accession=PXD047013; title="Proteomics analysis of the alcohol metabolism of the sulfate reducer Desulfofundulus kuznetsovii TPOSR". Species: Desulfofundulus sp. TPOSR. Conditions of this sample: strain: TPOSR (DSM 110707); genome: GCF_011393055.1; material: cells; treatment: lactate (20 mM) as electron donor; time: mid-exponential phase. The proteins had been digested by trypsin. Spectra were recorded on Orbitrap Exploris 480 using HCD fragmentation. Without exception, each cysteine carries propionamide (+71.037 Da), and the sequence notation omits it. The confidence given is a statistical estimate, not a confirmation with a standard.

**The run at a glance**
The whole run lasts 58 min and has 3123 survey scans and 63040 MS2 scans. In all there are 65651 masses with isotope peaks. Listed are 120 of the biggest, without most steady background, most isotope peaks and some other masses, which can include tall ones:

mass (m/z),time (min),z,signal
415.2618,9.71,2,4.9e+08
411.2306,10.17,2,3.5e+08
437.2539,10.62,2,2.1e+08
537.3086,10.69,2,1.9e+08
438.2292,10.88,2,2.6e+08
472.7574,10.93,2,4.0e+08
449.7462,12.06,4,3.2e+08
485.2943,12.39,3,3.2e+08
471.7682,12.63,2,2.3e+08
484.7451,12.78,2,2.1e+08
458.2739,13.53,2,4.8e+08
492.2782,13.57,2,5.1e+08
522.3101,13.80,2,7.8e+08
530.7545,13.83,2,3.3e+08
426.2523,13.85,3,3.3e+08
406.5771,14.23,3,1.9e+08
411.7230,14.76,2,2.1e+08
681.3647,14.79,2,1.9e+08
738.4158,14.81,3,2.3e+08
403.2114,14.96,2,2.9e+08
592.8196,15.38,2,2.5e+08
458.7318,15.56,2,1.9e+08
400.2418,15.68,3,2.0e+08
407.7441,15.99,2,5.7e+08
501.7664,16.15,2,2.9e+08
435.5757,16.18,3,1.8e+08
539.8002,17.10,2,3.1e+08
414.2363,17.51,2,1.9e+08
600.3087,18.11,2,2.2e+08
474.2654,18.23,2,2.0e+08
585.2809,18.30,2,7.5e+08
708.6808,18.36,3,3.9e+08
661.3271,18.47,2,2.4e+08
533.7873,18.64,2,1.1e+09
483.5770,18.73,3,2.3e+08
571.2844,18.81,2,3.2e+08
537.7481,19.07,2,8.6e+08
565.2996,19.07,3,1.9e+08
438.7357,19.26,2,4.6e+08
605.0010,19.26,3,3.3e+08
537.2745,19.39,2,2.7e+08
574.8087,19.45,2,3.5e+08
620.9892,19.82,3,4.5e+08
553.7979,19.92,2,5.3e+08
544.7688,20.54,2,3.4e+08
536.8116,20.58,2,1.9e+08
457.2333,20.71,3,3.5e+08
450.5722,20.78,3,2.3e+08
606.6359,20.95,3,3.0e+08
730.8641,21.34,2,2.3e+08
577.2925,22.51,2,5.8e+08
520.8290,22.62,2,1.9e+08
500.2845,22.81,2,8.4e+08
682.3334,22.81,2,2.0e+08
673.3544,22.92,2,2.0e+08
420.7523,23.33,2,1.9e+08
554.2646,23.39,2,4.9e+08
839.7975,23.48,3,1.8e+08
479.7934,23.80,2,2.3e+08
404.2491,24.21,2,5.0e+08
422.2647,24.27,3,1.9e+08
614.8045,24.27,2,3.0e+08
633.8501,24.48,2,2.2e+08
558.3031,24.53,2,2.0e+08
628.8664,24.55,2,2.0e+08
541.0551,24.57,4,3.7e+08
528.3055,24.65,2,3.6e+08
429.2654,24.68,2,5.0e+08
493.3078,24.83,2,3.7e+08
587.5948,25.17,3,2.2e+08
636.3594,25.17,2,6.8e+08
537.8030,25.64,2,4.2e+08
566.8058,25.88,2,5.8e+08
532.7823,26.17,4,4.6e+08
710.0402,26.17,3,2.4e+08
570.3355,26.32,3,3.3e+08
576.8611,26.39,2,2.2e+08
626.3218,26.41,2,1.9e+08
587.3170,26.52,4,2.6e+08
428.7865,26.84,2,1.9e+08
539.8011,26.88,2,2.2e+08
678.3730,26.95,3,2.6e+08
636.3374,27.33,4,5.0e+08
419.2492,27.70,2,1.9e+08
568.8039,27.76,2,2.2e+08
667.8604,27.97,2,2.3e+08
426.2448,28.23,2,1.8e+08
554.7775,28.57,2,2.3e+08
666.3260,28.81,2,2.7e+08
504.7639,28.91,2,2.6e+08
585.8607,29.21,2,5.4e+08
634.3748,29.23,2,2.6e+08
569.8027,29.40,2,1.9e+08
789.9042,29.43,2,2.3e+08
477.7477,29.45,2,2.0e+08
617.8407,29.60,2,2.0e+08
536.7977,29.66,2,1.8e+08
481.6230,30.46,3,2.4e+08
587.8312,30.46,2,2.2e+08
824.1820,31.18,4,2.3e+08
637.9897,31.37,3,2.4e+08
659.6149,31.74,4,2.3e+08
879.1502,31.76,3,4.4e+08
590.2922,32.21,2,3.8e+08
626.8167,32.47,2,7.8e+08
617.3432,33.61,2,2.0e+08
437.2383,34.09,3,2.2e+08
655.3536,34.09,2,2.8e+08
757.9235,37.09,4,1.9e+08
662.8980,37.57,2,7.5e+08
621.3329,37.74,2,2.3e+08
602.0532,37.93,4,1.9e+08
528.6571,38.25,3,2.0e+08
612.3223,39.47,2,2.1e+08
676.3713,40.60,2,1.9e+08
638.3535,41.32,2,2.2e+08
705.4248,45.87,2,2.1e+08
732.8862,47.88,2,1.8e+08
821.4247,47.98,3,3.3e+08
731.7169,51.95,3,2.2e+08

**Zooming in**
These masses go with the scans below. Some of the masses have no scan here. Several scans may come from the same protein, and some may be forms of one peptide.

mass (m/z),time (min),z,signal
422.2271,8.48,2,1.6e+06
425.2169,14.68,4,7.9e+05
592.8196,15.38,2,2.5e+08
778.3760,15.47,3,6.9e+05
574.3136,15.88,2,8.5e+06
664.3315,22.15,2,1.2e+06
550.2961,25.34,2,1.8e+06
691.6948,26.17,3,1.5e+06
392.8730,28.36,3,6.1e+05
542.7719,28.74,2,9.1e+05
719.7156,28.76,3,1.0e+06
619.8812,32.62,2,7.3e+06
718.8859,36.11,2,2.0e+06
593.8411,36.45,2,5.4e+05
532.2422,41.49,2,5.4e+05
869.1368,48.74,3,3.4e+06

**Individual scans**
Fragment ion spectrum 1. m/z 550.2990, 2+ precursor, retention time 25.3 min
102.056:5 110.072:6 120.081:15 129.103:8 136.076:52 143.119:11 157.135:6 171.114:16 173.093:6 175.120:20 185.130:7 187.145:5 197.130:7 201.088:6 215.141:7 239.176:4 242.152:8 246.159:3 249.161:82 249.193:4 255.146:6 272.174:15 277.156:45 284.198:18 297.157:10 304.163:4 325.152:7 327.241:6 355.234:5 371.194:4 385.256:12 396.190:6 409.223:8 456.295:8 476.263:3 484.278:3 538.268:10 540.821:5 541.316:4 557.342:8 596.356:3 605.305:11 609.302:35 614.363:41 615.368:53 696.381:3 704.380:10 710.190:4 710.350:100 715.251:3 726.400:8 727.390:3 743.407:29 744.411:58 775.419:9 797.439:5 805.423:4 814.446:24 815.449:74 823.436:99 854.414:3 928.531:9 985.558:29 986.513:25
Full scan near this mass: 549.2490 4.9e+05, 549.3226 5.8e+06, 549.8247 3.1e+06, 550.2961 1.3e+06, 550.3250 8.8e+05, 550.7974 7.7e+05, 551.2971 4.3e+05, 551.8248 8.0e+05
Peak identities:
| m/z | ion |
|---|---|
| 175.120 | y_1 +R |
| 246.159 | y_2 +A |
| 409.223 | y_3 +Y |
| 538.268 | y_4 +E |
| 609.302 | y_5 +A |
| 710.350 | y_6 +T |
| 823.436 | y_7 +I |
| 986.513 | y_8 +Y |
| 277.156 | b_2 +LY |
| 805.423 | y_7-H2O |
| 249.161 | a_2 |
| 173.093 | TA internal |
| 187.145 | IT-CO internal |
| 197.130 | IT-H2O internal |
| 201.088 | AE internal |
| 215.141 | IT internal |
| 102.056 | immonium E |
| 136.076 | immonium Y |
Proposed peptides:
#1 LYITAEYAR: probable

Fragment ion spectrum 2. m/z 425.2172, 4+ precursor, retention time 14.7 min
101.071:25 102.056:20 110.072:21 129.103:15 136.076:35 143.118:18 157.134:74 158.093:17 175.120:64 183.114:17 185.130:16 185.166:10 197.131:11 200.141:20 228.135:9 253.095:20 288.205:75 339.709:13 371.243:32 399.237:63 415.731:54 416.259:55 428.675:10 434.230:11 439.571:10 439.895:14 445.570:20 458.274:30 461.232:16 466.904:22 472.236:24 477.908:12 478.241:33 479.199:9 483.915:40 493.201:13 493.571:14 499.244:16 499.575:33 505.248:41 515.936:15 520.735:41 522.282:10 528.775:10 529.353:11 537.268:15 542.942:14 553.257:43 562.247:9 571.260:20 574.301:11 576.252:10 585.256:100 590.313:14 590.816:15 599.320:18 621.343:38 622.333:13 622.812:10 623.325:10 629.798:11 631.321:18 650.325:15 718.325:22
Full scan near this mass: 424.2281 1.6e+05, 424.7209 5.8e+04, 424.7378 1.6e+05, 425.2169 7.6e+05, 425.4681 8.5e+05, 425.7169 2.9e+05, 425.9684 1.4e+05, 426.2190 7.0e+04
Peak identities:
| m/z | ion |
|---|---|
| 175.120 | y_1 +R |
| 288.205 | y_2 +I |
| 529.353 | y_4 +LQ |
| 574.301 | y_9(2+) |
| 631.321 | y_10(2+) +N |
| 466.904 | y_11(3+) +H |
| 505.248 | y_12(3+) +D |
| 542.942 | y_13(3+) +I |
| 185.130 | b_2 +AI |
| 520.735 | b_9(2+) |
| 585.256 | b_10(2+) +E |
| 158.093 | y_1-NH3 |
| 399.237 | y_3-NH3 |
| 599.320 | y_10-CH4SO(2+) |
| 622.812 | y_10-NH3(2+) |
| 576.252 | b_10-H2O(2+) |
| 157.134 | a_2 |
| 253.095 | DH internal |
| 101.071 | immonium Q |
| 102.056 | immonium E |
| 110.072 | immonium H |
Proposed peptides:
#1 AIDHNM(ox)RGEELQIR: confident

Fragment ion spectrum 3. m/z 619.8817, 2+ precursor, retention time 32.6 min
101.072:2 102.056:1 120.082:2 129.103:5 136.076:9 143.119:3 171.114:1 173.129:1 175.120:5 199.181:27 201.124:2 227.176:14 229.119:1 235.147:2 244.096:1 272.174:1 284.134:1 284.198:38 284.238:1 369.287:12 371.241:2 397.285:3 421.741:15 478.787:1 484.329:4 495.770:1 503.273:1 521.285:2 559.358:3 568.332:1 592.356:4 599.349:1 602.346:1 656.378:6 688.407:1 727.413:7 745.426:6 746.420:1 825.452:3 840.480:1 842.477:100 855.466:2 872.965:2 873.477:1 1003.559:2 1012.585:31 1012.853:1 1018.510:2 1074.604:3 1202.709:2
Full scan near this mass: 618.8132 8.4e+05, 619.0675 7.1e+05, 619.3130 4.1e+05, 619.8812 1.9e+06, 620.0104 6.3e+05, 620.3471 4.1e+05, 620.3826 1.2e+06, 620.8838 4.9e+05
Peak identities:
| m/z | ion |
|---|---|
| 175.120 | y_1 +R |
| 559.358 | y_5 |
| 688.407 | y_6 +E |
| 745.426 | y_7 +G |
| 842.477 | y_8 +P |
| 421.741 | y_8(2+) |
| 1012.585 | y_10 +GL |
| 227.176 | b_2 +LI |
| 284.198 | b_3 +G |
| 397.285 | b_4 +L |
| 727.413 | y_7-H2O |
| 825.452 | y_8-NH3 |
| 199.181 | a_2 |
| 369.287 | a_4 |
| 143.119 | IG-CO internal |
| 171.114 | IG internal |
| 173.129 | TV-CO internal |
| 201.124 | TV internal |
| 102.056 | immonium E |
Proposed peptides:
#1 LIGLPGETVALR: confident
Apparently also in the isolation window: IDQEAVKAYIAGDIVPR [z=3] - b_2 229.119, y_2 272.174, y_3 371.241, y_4 484.329, y_6 656.378, b_8 855.466, y_9 1003.559, y_10 1074.604

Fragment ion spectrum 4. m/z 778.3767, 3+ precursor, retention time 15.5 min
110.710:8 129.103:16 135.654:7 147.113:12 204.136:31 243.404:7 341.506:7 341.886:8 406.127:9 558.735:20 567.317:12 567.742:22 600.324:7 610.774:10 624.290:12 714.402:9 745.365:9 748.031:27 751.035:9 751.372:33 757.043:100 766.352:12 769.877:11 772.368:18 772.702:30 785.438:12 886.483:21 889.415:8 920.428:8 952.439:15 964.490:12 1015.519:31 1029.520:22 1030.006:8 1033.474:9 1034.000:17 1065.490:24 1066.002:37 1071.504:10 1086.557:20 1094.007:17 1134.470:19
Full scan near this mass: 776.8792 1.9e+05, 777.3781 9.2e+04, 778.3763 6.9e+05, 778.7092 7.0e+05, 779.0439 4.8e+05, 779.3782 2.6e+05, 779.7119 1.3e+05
Peak identities:
| m/z | ion |
|---|---|
| 147.113 | y_1 +K |
| 204.136 | y_2 +G |
| 714.402 | y_6 |
| 785.438 | y_7 +A |
| 886.483 | y_8 +T |
| 1015.519 | y_9 +E |
| 1086.557 | y_10 +A |
| 600.324 | y_11(2+) +L |
| 964.490 | y_17(2+) |
| 406.127 | b_3 +M(ox)ED(me) |
| 1134.470 | b_9 |
| 567.742 | b_9(2+) |
| 624.290 | b_10(2+) +L |
| 952.439 | b_16(2+) |
| 1065.490 | b_18(2+) +PE |
| 1094.007 | b_19(2+) +G |
| 129.103 | y_1-H2O |
| 558.735 | b_9-H2O(2+) |
| 757.043 | parent-CH4SO(3+) |
| 772.368 | parent-H2O(3+) |
| 772.702 | parent-NH3(3+) |
Proposed peptides:
#1 M(ox)ED(me)VERETNLAETARQPEGK: likely
#2 M(ox)E(me)DVERETNLAETARQPEGK: unlikely

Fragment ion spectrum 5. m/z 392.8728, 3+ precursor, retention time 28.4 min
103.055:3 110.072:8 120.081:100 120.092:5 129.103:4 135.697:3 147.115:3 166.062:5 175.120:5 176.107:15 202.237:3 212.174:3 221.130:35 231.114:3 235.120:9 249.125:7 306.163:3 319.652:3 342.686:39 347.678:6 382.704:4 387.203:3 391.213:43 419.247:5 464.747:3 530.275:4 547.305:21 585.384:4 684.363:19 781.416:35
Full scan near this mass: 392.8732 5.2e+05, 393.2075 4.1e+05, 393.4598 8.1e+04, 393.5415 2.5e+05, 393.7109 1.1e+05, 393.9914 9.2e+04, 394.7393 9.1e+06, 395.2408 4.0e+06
Peak identities:
| m/z | ion |
|---|---|
| 175.120 | y_1 +R |
| 306.163 | y_2 +M |
| 419.247 | y_3 +L |
| 547.305 | y_4 +Q |
| 684.363 | y_5 +H |
| 342.686 | y_5(2+) |
| 781.416 | y_6 +P |
| 391.213 | y_6(2+) |
| 464.747 | y_7(2+) +F |
| 249.125 | b_2 +FT |
| 530.275 | y_4-NH3 |
| 382.704 | y_6-NH3(2+) |
| 231.114 | b_2-H2O |
| 221.130 | a_2 |
| 235.120 | PH internal |
| 110.072 | immonium H |
| 120.081 | immonium F |
Proposed peptides:
#1 FTFPHQLMR: confident

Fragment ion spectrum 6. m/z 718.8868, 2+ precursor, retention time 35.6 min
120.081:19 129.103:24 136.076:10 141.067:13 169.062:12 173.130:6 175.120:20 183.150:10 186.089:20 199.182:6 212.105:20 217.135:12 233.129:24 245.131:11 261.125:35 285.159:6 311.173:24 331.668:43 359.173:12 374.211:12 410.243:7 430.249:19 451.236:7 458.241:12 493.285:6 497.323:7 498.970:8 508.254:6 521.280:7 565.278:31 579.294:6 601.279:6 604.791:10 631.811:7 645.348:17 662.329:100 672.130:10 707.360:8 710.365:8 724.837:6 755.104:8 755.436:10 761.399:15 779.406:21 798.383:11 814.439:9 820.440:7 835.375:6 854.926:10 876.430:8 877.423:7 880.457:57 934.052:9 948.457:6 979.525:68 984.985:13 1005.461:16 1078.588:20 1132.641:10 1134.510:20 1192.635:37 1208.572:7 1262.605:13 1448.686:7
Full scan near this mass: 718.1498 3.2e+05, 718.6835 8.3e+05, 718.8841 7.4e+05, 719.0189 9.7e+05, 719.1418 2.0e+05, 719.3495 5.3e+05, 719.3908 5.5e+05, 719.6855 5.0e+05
Peak identities:
| m/z | ion |
|---|---|
| 175.120 | y_1 +R |
| 451.236 | y_3 +FE |
| 579.294 | y_4 +Q |
| 779.406 | y_6 +SL |
| 880.457 | y_7 +T |
| 979.525 | y_8 +V |
| 1078.588 | y_9 +V |
| 1192.635 | y_10 +N |
| 645.348 | y_11(2+) +P |
| 245.131 | b_2 +FP |
| 359.173 | b_3 +N |
| 458.241 | b_4 +V |
| 761.399 | y_6-H2O |
| 217.135 | a_2 |
| 430.249 | a_4 |
| 710.365 | parent-NH3(2+) |
| 311.173 | PNV internal |
| 410.243 | PNVV internal |
| 120.081 | immonium F |
Proposed peptides:
#1 FPNVVTSLQFER: confident
Apparently also in the isolation window: ANPYIFWKEEDVPGGFER [z=3] - b_2 186.089, y_4 508.254, y_5 565.278, y_6 662.329, y_9 1005.461, y_10 1134.510, y_11 1262.605, y_12 1448.686

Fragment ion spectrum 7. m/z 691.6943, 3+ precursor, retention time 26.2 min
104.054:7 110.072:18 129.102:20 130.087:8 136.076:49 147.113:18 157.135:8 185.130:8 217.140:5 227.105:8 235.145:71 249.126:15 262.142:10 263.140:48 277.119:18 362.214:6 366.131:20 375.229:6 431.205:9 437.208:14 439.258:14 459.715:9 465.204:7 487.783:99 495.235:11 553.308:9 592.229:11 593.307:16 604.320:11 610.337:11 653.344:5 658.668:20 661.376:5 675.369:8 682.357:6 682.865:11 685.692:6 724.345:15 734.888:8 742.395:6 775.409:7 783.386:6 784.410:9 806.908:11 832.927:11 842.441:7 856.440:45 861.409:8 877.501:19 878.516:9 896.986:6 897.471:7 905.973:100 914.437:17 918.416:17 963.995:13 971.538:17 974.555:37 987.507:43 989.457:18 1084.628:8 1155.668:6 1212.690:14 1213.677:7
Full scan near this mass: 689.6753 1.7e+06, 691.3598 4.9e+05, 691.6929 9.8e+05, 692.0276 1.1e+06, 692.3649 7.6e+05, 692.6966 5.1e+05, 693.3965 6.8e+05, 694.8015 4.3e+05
Peak identities:
| m/z | ion |
|---|---|
| 147.113 | y_1 +K |
| 262.142 | y_2 +D |
| 375.229 | y_3 +L |
| 593.307 | y_5 +SM |
| 724.345 | y_6 +M |
| 861.409 | y_7 +H |
| 431.205 | y_7(2+) |
| 918.416 | y_8 +G |
| 459.715 | y_8(2+) |
| 989.457 | y_9 +A |
| 495.235 | y_9(2+) |
| 742.395 | y_14(2+) |
| 806.908 | y_15(2+) +E |
| 856.440 | y_16(2+) +V |
| 905.973 | y_17(2+) +V |
| 604.320 | y_17(3+) |
| 987.507 | y_18(2+) +Y |
| 263.140 | b_2 +VY |
| 362.214 | b_3 +V |
| 971.538 | b_9 |
| 1084.628 | b_10 +I |
| 1155.668 | b_11 +A |
| 1212.690 | b_12 +G |
| 675.369 | b_13(2+) +H |
| 784.410 | b_15(2+) +MS |
| 963.995 | b_18(2+) +MLD |
| 129.102 | y_1-H2O |
| 130.087 | y_1-NH3 |
| 896.986 | y_17-H2O(2+) |
| 775.409 | b_15-H2O(2+) |
| 897.471 | b_17-H2O(2+) |
| 235.145 | a_2 |
| 685.692 | parent-H2O(3+) |
| 157.135 | AI-CO internal |
| 185.130 | AI internal |
| 104.054 | immonium M |
| 110.072 | immonium H |
| 136.076 | immonium Y |
Proposed peptides:
#1 VYVVERGPAIAGHMSMLDK: confident

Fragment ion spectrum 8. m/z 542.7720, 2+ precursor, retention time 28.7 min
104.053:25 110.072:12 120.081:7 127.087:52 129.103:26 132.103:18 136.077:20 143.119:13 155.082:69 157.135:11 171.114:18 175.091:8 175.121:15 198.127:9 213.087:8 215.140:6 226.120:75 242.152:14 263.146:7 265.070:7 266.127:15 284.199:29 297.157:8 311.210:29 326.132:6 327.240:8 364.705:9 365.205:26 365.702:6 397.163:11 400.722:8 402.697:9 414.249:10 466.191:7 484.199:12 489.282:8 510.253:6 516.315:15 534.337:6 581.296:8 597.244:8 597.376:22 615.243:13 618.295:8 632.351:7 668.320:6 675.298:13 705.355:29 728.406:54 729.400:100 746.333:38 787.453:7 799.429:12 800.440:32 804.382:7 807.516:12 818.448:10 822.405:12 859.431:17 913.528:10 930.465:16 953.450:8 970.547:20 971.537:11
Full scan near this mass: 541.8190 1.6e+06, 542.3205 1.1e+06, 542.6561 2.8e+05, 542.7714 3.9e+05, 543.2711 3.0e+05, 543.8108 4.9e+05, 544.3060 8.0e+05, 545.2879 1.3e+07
Peak identities:
| m/z | ion |
|---|---|
| 132.103 | y_1 +L |
| 263.146 | y_2 +M |
| 675.298 | y_6 |
| 746.333 | y_7 +A |
| 859.431 | y_8 +I |
| 930.465 | y_9 +A |
| 155.082 | b_2 +GP |
| 226.120 | b_3 +A |
| 822.405 | b_9 |
| 953.450 | b_10 +M |
| 804.382 | b_9-H2O |
| 402.697 | b_9-H2O(2+) |
| 127.087 | a_2 |
| 198.127 | a_3 |
| 242.152 | IAG internal |
| 266.127 | AGH internal |
| 326.132 | GHM internal |
| 104.053 | immonium M |
| 110.072 | immonium H |
Proposed peptides:
#1 GPAIAGHMSML: confident

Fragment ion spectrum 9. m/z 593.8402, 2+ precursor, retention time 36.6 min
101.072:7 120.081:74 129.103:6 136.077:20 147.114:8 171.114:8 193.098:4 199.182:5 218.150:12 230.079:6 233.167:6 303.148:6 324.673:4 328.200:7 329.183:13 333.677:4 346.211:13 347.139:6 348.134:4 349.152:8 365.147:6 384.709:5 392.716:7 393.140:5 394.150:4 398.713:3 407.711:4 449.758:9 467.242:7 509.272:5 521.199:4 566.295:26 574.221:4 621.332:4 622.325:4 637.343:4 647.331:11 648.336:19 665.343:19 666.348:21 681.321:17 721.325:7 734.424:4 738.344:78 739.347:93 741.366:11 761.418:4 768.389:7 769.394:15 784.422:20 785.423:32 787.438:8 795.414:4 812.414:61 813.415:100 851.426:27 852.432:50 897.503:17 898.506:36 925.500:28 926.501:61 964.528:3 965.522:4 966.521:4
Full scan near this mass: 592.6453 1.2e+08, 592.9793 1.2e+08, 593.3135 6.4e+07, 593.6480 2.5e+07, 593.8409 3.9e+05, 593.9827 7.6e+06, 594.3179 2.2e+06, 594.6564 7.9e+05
Peak identities: none made
Proposed peptides: not identified

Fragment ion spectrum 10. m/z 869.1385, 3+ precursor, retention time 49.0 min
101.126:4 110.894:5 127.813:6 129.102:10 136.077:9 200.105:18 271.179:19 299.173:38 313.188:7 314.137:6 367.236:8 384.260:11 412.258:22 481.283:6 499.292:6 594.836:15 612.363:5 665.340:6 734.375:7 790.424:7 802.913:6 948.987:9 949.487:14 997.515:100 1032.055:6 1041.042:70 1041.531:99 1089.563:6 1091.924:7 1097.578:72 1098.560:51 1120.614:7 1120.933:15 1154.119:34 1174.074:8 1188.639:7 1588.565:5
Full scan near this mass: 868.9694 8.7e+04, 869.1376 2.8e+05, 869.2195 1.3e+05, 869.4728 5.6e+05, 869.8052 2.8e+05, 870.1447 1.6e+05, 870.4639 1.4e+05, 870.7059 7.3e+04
Peak identities:
| m/z | ion |
|---|---|
| 1188.639 | y_11 |
| 594.836 | y_11(2+) |
| 948.987 | y_17(2+) |
| 997.515 | y_18(2+) +P |
| 1041.042 | y_19(2+) +S |
| 1097.578 | y_20(2+) +L |
| 1154.119 | y_21(2+) +I |
| 200.105 | b_3 +AGA |
| 299.173 | b_4 +V |
| 412.258 | b_5 +I |
| 612.363 | b_7 +LS |
| 271.179 | a_4 |
| 384.260 | a_5 |
| 136.077 | immonium Y |
| 949.487 | y_17(2+)+i |
Proposed peptides:
#1 AGAVILSPGFELFDAAVRPELGYGR: probable

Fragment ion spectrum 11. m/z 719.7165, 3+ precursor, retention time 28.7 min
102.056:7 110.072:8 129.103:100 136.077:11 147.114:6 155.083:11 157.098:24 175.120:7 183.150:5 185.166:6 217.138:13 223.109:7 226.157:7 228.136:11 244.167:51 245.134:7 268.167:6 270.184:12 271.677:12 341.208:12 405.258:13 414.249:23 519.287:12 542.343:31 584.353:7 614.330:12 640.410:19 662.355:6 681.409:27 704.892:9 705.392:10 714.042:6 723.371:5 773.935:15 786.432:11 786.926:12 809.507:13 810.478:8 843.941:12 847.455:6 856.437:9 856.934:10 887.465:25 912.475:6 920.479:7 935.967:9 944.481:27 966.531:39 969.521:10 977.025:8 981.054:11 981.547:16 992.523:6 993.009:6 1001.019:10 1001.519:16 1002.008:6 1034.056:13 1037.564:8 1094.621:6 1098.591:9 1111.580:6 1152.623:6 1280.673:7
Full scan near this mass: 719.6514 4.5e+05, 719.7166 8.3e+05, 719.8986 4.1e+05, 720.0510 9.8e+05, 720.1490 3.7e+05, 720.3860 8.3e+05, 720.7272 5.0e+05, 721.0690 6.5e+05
Peak identities:
| m/z | ion |
|---|---|
| 147.114 | y_1 +K |
| 244.167 | y_2 +P |
| 640.410 | y_6 |
| 966.531 | y_9 +PND |
| 1094.621 | y_10 +K |
| 704.892 | y_13(2+) +SNL |
| 786.432 | y_14(2+) +Y |
| 843.941 | y_15(2+) +D |
| 887.465 | y_16(2+) +S |
| 944.481 | y_17(2+) +N |
| 1001.019 | y_18(2+) +L |
| 157.098 | b_2 +GV |
| 270.184 | b_3 +L |
| 226.157 | y_2-H2O |
| 935.967 | y_17-NH3(2+) |
| 992.523 | y_18-NH3(2+) |
| 129.103 | a_2 |
| 714.042 | parent-NH3(3+) |
| 228.136 | LN internal |
| 136.077 | immonium Y |
| 705.392 | y_13(2+)+i |
| 1001.519 | y_18(2+)+i |
Proposed peptides:
#1 GVLNSDYSNLKPNDPLSVPK: confident

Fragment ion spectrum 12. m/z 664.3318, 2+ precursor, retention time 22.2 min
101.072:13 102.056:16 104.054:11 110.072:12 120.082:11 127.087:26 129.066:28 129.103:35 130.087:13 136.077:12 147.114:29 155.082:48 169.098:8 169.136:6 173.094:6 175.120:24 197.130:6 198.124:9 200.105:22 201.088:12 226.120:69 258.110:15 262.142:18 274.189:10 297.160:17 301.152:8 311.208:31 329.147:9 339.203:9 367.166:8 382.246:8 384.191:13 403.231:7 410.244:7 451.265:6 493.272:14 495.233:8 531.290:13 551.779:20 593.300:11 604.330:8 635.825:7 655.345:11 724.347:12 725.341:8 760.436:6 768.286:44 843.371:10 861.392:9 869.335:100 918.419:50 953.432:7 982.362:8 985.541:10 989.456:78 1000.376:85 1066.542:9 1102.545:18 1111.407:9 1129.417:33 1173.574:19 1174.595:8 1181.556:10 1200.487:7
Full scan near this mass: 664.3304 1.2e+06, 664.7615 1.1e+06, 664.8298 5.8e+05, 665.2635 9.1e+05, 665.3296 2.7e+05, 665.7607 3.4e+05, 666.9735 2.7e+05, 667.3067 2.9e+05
Compared with scan 8, this peptide measures about 243.12 Da heavier. The peaks in common include that scan's b_2, b_3 and b_10. Shifted by that mass: that scan's y_6 to 918.419 (y_8 here), y_7 to 989.456 (y_9 here), y_8 to 1102.545 (y_10 here), y_9 to 1173.574 (y_11 here).
Peak identities:
| m/z | ion |
|---|---|
| 147.114 | y_1 +K |
| 262.142 | y_2 +D |
| 593.300 | y_5 +SML |
| 724.347 | y_6 +M |
| 861.392 | y_7 +H |
| 918.419 | y_8 +G |
| 989.456 | y_9 +A |
| 495.233 | y_9(2+) |
| 1102.545 | y_10 +I |
| 551.779 | y_10(2+) |
| 1173.574 | y_11 +A |
| 635.825 | y_12(2+) +P |
| 155.082 | b_2 +GP |
| 226.120 | b_3 +A |
| 339.203 | b_4 +I |
| 410.244 | b_5 +A |
| 604.330 | b_7 +GH |
| 953.432 | b_10 +MSM |
| 1066.542 | b_11 +L |
| 1181.556 | b_12 +D |
| 129.103 | y_1-H2O |
| 130.087 | y_1-NH3 |
| 843.371 | y_7-H2O |
| 127.087 | a_2 |
| 198.124 | a_3 |
| 311.208 | a_4 |
| 382.246 | a_5 |
| 101.072 | AG-CO internal |
| 129.066 | AG internal |
| 169.098 | PA internal |
| 104.054 | immonium M |
| 110.072 | immonium H |
Proposed peptides:
#1 GPAIAGHMSMLDK: confident

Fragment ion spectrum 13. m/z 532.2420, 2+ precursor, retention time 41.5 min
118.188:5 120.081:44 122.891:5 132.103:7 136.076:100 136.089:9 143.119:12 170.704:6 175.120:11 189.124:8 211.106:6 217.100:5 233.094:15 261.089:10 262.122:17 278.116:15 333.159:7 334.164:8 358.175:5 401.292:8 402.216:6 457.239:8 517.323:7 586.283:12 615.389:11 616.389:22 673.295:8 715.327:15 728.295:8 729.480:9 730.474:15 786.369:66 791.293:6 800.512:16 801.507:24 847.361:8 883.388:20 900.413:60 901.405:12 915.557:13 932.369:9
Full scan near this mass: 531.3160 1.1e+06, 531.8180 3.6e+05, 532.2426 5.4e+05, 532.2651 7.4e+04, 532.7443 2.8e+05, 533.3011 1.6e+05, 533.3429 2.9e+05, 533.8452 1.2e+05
Peak identities:
| m/z | ion |
|---|---|
| 132.103 | y_1 +I |
| 189.124 | y_2 +G |
| 586.283 | y_5 +E(na)VF |
| 715.327 | y_6 +E |
| 786.369 | y_7 +A |
| 900.413 | y_8 +N |
| 278.116 | b_2 +YN |
| 728.295 | b_6 |
| 932.369 | b_8 +FG |
| 883.388 | y_8-NH3 |
| 261.089 | b_2-NH3 |
| 120.081 | immonium F |
| 136.076 | immonium Y |
Proposed peptides:
#1 YNAEEVFGI + a sodium ion in place of a proton (+21.982 Da) (site open): probable

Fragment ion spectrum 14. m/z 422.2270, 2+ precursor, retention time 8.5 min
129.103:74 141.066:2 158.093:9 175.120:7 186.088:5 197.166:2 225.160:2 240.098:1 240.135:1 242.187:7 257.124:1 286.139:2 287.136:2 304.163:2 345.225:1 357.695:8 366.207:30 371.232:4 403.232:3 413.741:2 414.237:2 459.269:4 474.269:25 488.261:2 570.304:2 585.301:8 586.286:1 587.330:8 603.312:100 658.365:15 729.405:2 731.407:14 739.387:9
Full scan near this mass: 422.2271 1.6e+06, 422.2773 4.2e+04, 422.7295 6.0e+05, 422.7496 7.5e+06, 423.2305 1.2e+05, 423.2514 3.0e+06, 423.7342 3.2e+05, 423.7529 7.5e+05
Peak identities:
| m/z | ion |
|---|---|
| 175.120 | y_1 +R |
| 345.225 | y_3 +GI |
| 459.269 | y_4 +N |
| 587.330 | y_5 +Q |
| 658.365 | y_6 +A |
| 729.405 | y_7 +A |
| 186.088 | b_2 +NA |
| 257.124 | b_3 +A |
| 570.304 | y_5-NH3 |
| 240.098 | b_3-NH3 |
| 158.093 | a_2 |
Proposed peptides:
#1 NAAQNGIR: confident

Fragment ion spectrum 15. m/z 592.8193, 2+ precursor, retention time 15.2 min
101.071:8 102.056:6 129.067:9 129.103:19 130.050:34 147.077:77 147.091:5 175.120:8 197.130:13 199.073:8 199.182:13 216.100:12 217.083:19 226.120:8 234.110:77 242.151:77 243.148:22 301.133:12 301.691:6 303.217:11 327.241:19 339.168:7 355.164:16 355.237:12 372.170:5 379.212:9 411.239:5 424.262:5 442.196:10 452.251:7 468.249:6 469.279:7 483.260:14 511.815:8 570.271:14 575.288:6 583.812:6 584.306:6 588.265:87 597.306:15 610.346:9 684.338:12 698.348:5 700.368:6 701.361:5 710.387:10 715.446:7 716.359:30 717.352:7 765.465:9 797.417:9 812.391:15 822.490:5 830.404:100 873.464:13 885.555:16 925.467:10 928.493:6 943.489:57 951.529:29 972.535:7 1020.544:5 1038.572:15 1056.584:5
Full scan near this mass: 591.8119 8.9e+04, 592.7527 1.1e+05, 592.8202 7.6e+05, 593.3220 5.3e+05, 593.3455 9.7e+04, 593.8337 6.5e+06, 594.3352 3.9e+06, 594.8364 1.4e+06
Peak identities:
| m/z | ion |
|---|---|
| 147.077 | y_1 +Q |
| 234.110 | y_2 +S |
| 588.265 | y_6 |
| 716.359 | y_7 +K |
| 830.404 | y_8 +N |
| 943.489 | y_9 +L |
| 1056.584 | y_10 +L |
| 129.067 | b_2 +AG |
| 242.151 | b_3 +L |
| 355.237 | b_4 +L |
| 469.279 | b_5 +N |
| 765.465 | b_8 +KPA |
| 822.490 | b_9 +G |
| 951.529 | b_10 +E |
| 1038.572 | b_11 +S |
| 130.050 | y_1-NH3 |
| 216.100 | y_2-H2O |
| 217.083 | y_2-NH3 |
| 698.348 | y_7-H2O |
| 812.391 | y_8-H2O |
| 452.251 | b_5-NH3 |
| 1020.544 | b_11-H2O |
| 101.071 | a_2 |
| 327.241 | a_4 |
| 583.812 | parent-H2O(2+) |
| 584.306 | parent-NH3(2+) |
| 226.120 | PAG internal |
| 243.148 | NK internal |
| 355.164 | PAGE internal |
| 411.239 | NKPA internal |
| 442.196 | PAGES internal |
| 102.056 | immonium E |
Proposed peptides:
#1 AGLLNKPAGESQ: confident

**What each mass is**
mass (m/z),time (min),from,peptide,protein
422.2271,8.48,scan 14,NAAQNGIR,TatD DNase family protein (A0A1M6JY04)
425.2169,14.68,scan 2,AIDHNM(ox)RGEELQIR,4Fe-4S dicluster domain-containing protein (A0A1M6MWH4)
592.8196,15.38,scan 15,AGLLNKPAGESQ,rpsP
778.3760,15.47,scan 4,M(ox)ED(me)VERETNLAETARQPEGK (site uncertain),Signal peptidase I (A0A1M6KUS0)
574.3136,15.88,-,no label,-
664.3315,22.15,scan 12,GPAIAGHMSMLDK,4Fe-4S dicluster domain-containing protein (A0A1M6MWH4)
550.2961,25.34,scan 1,LYITAEYAR,phosphoenolpyruvate carboxykinase (ATP) (A0A1M6G6F9)
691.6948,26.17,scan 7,VYVVERGPAIAGHMSMLDK,4Fe-4S dicluster domain-containing protein (A0A1M6MWH4)
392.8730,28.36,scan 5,FTFPHQLMR,rlmH
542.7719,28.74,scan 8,GPAIAGHMSML,4Fe-4S dicluster domain-containing protein (A0A1M6MWH4)
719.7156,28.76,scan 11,GVLNSDYSNLKPNDPLSVPK,TatD DNase family protein (A0A1M6JY04)
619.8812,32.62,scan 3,LIGLPGETVALR,Signal peptidase I (A0A1M6KUS0)
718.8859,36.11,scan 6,FPNVVTSLQFER,4Fe-4S dicluster domain-containing protein (A0A1M6MWH4)
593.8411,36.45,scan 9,no label,-
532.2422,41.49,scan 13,"YNAEEVFGI and a sodium ion in place of a proton (+21.982 Da), position not fixed by the fragments",TatD DNase family protein (A0A1M6JY04)
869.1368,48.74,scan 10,AGAVILSPGFELFDAAVRPELGYGR,4Fe-4S dicluster domain-containing protein (A0A1M6MWH4)

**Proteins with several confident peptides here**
- Scans 2, 6, 7, 8, 10 and 12: 6 peptides of 4Fe-4S dicluster domain-containing protein (SAMN02745219_03545, A0A1M6MWH4, Desulfofundulus thermosubterraneus). These scans cover residues 34-52 and 172-222 of its 535 residues.
- Scans 3 and 4: 2 peptides of Signal peptidase I (SAMN02745219_02976, A0A1M6KUS0, Desulfofundulus thermosubterraneus). These scans cover residues 1-20 and 100-111 of its 188 residues.
- Scans 11, 13 and 14: 3 peptides of TatD DNase family protein (SAMN02745219_02732, A0A1M6JY04, Desulfofundulus thermosubterraneus). These scans cover residues 59-66, 205-224 and 245-253 of its 253 residues.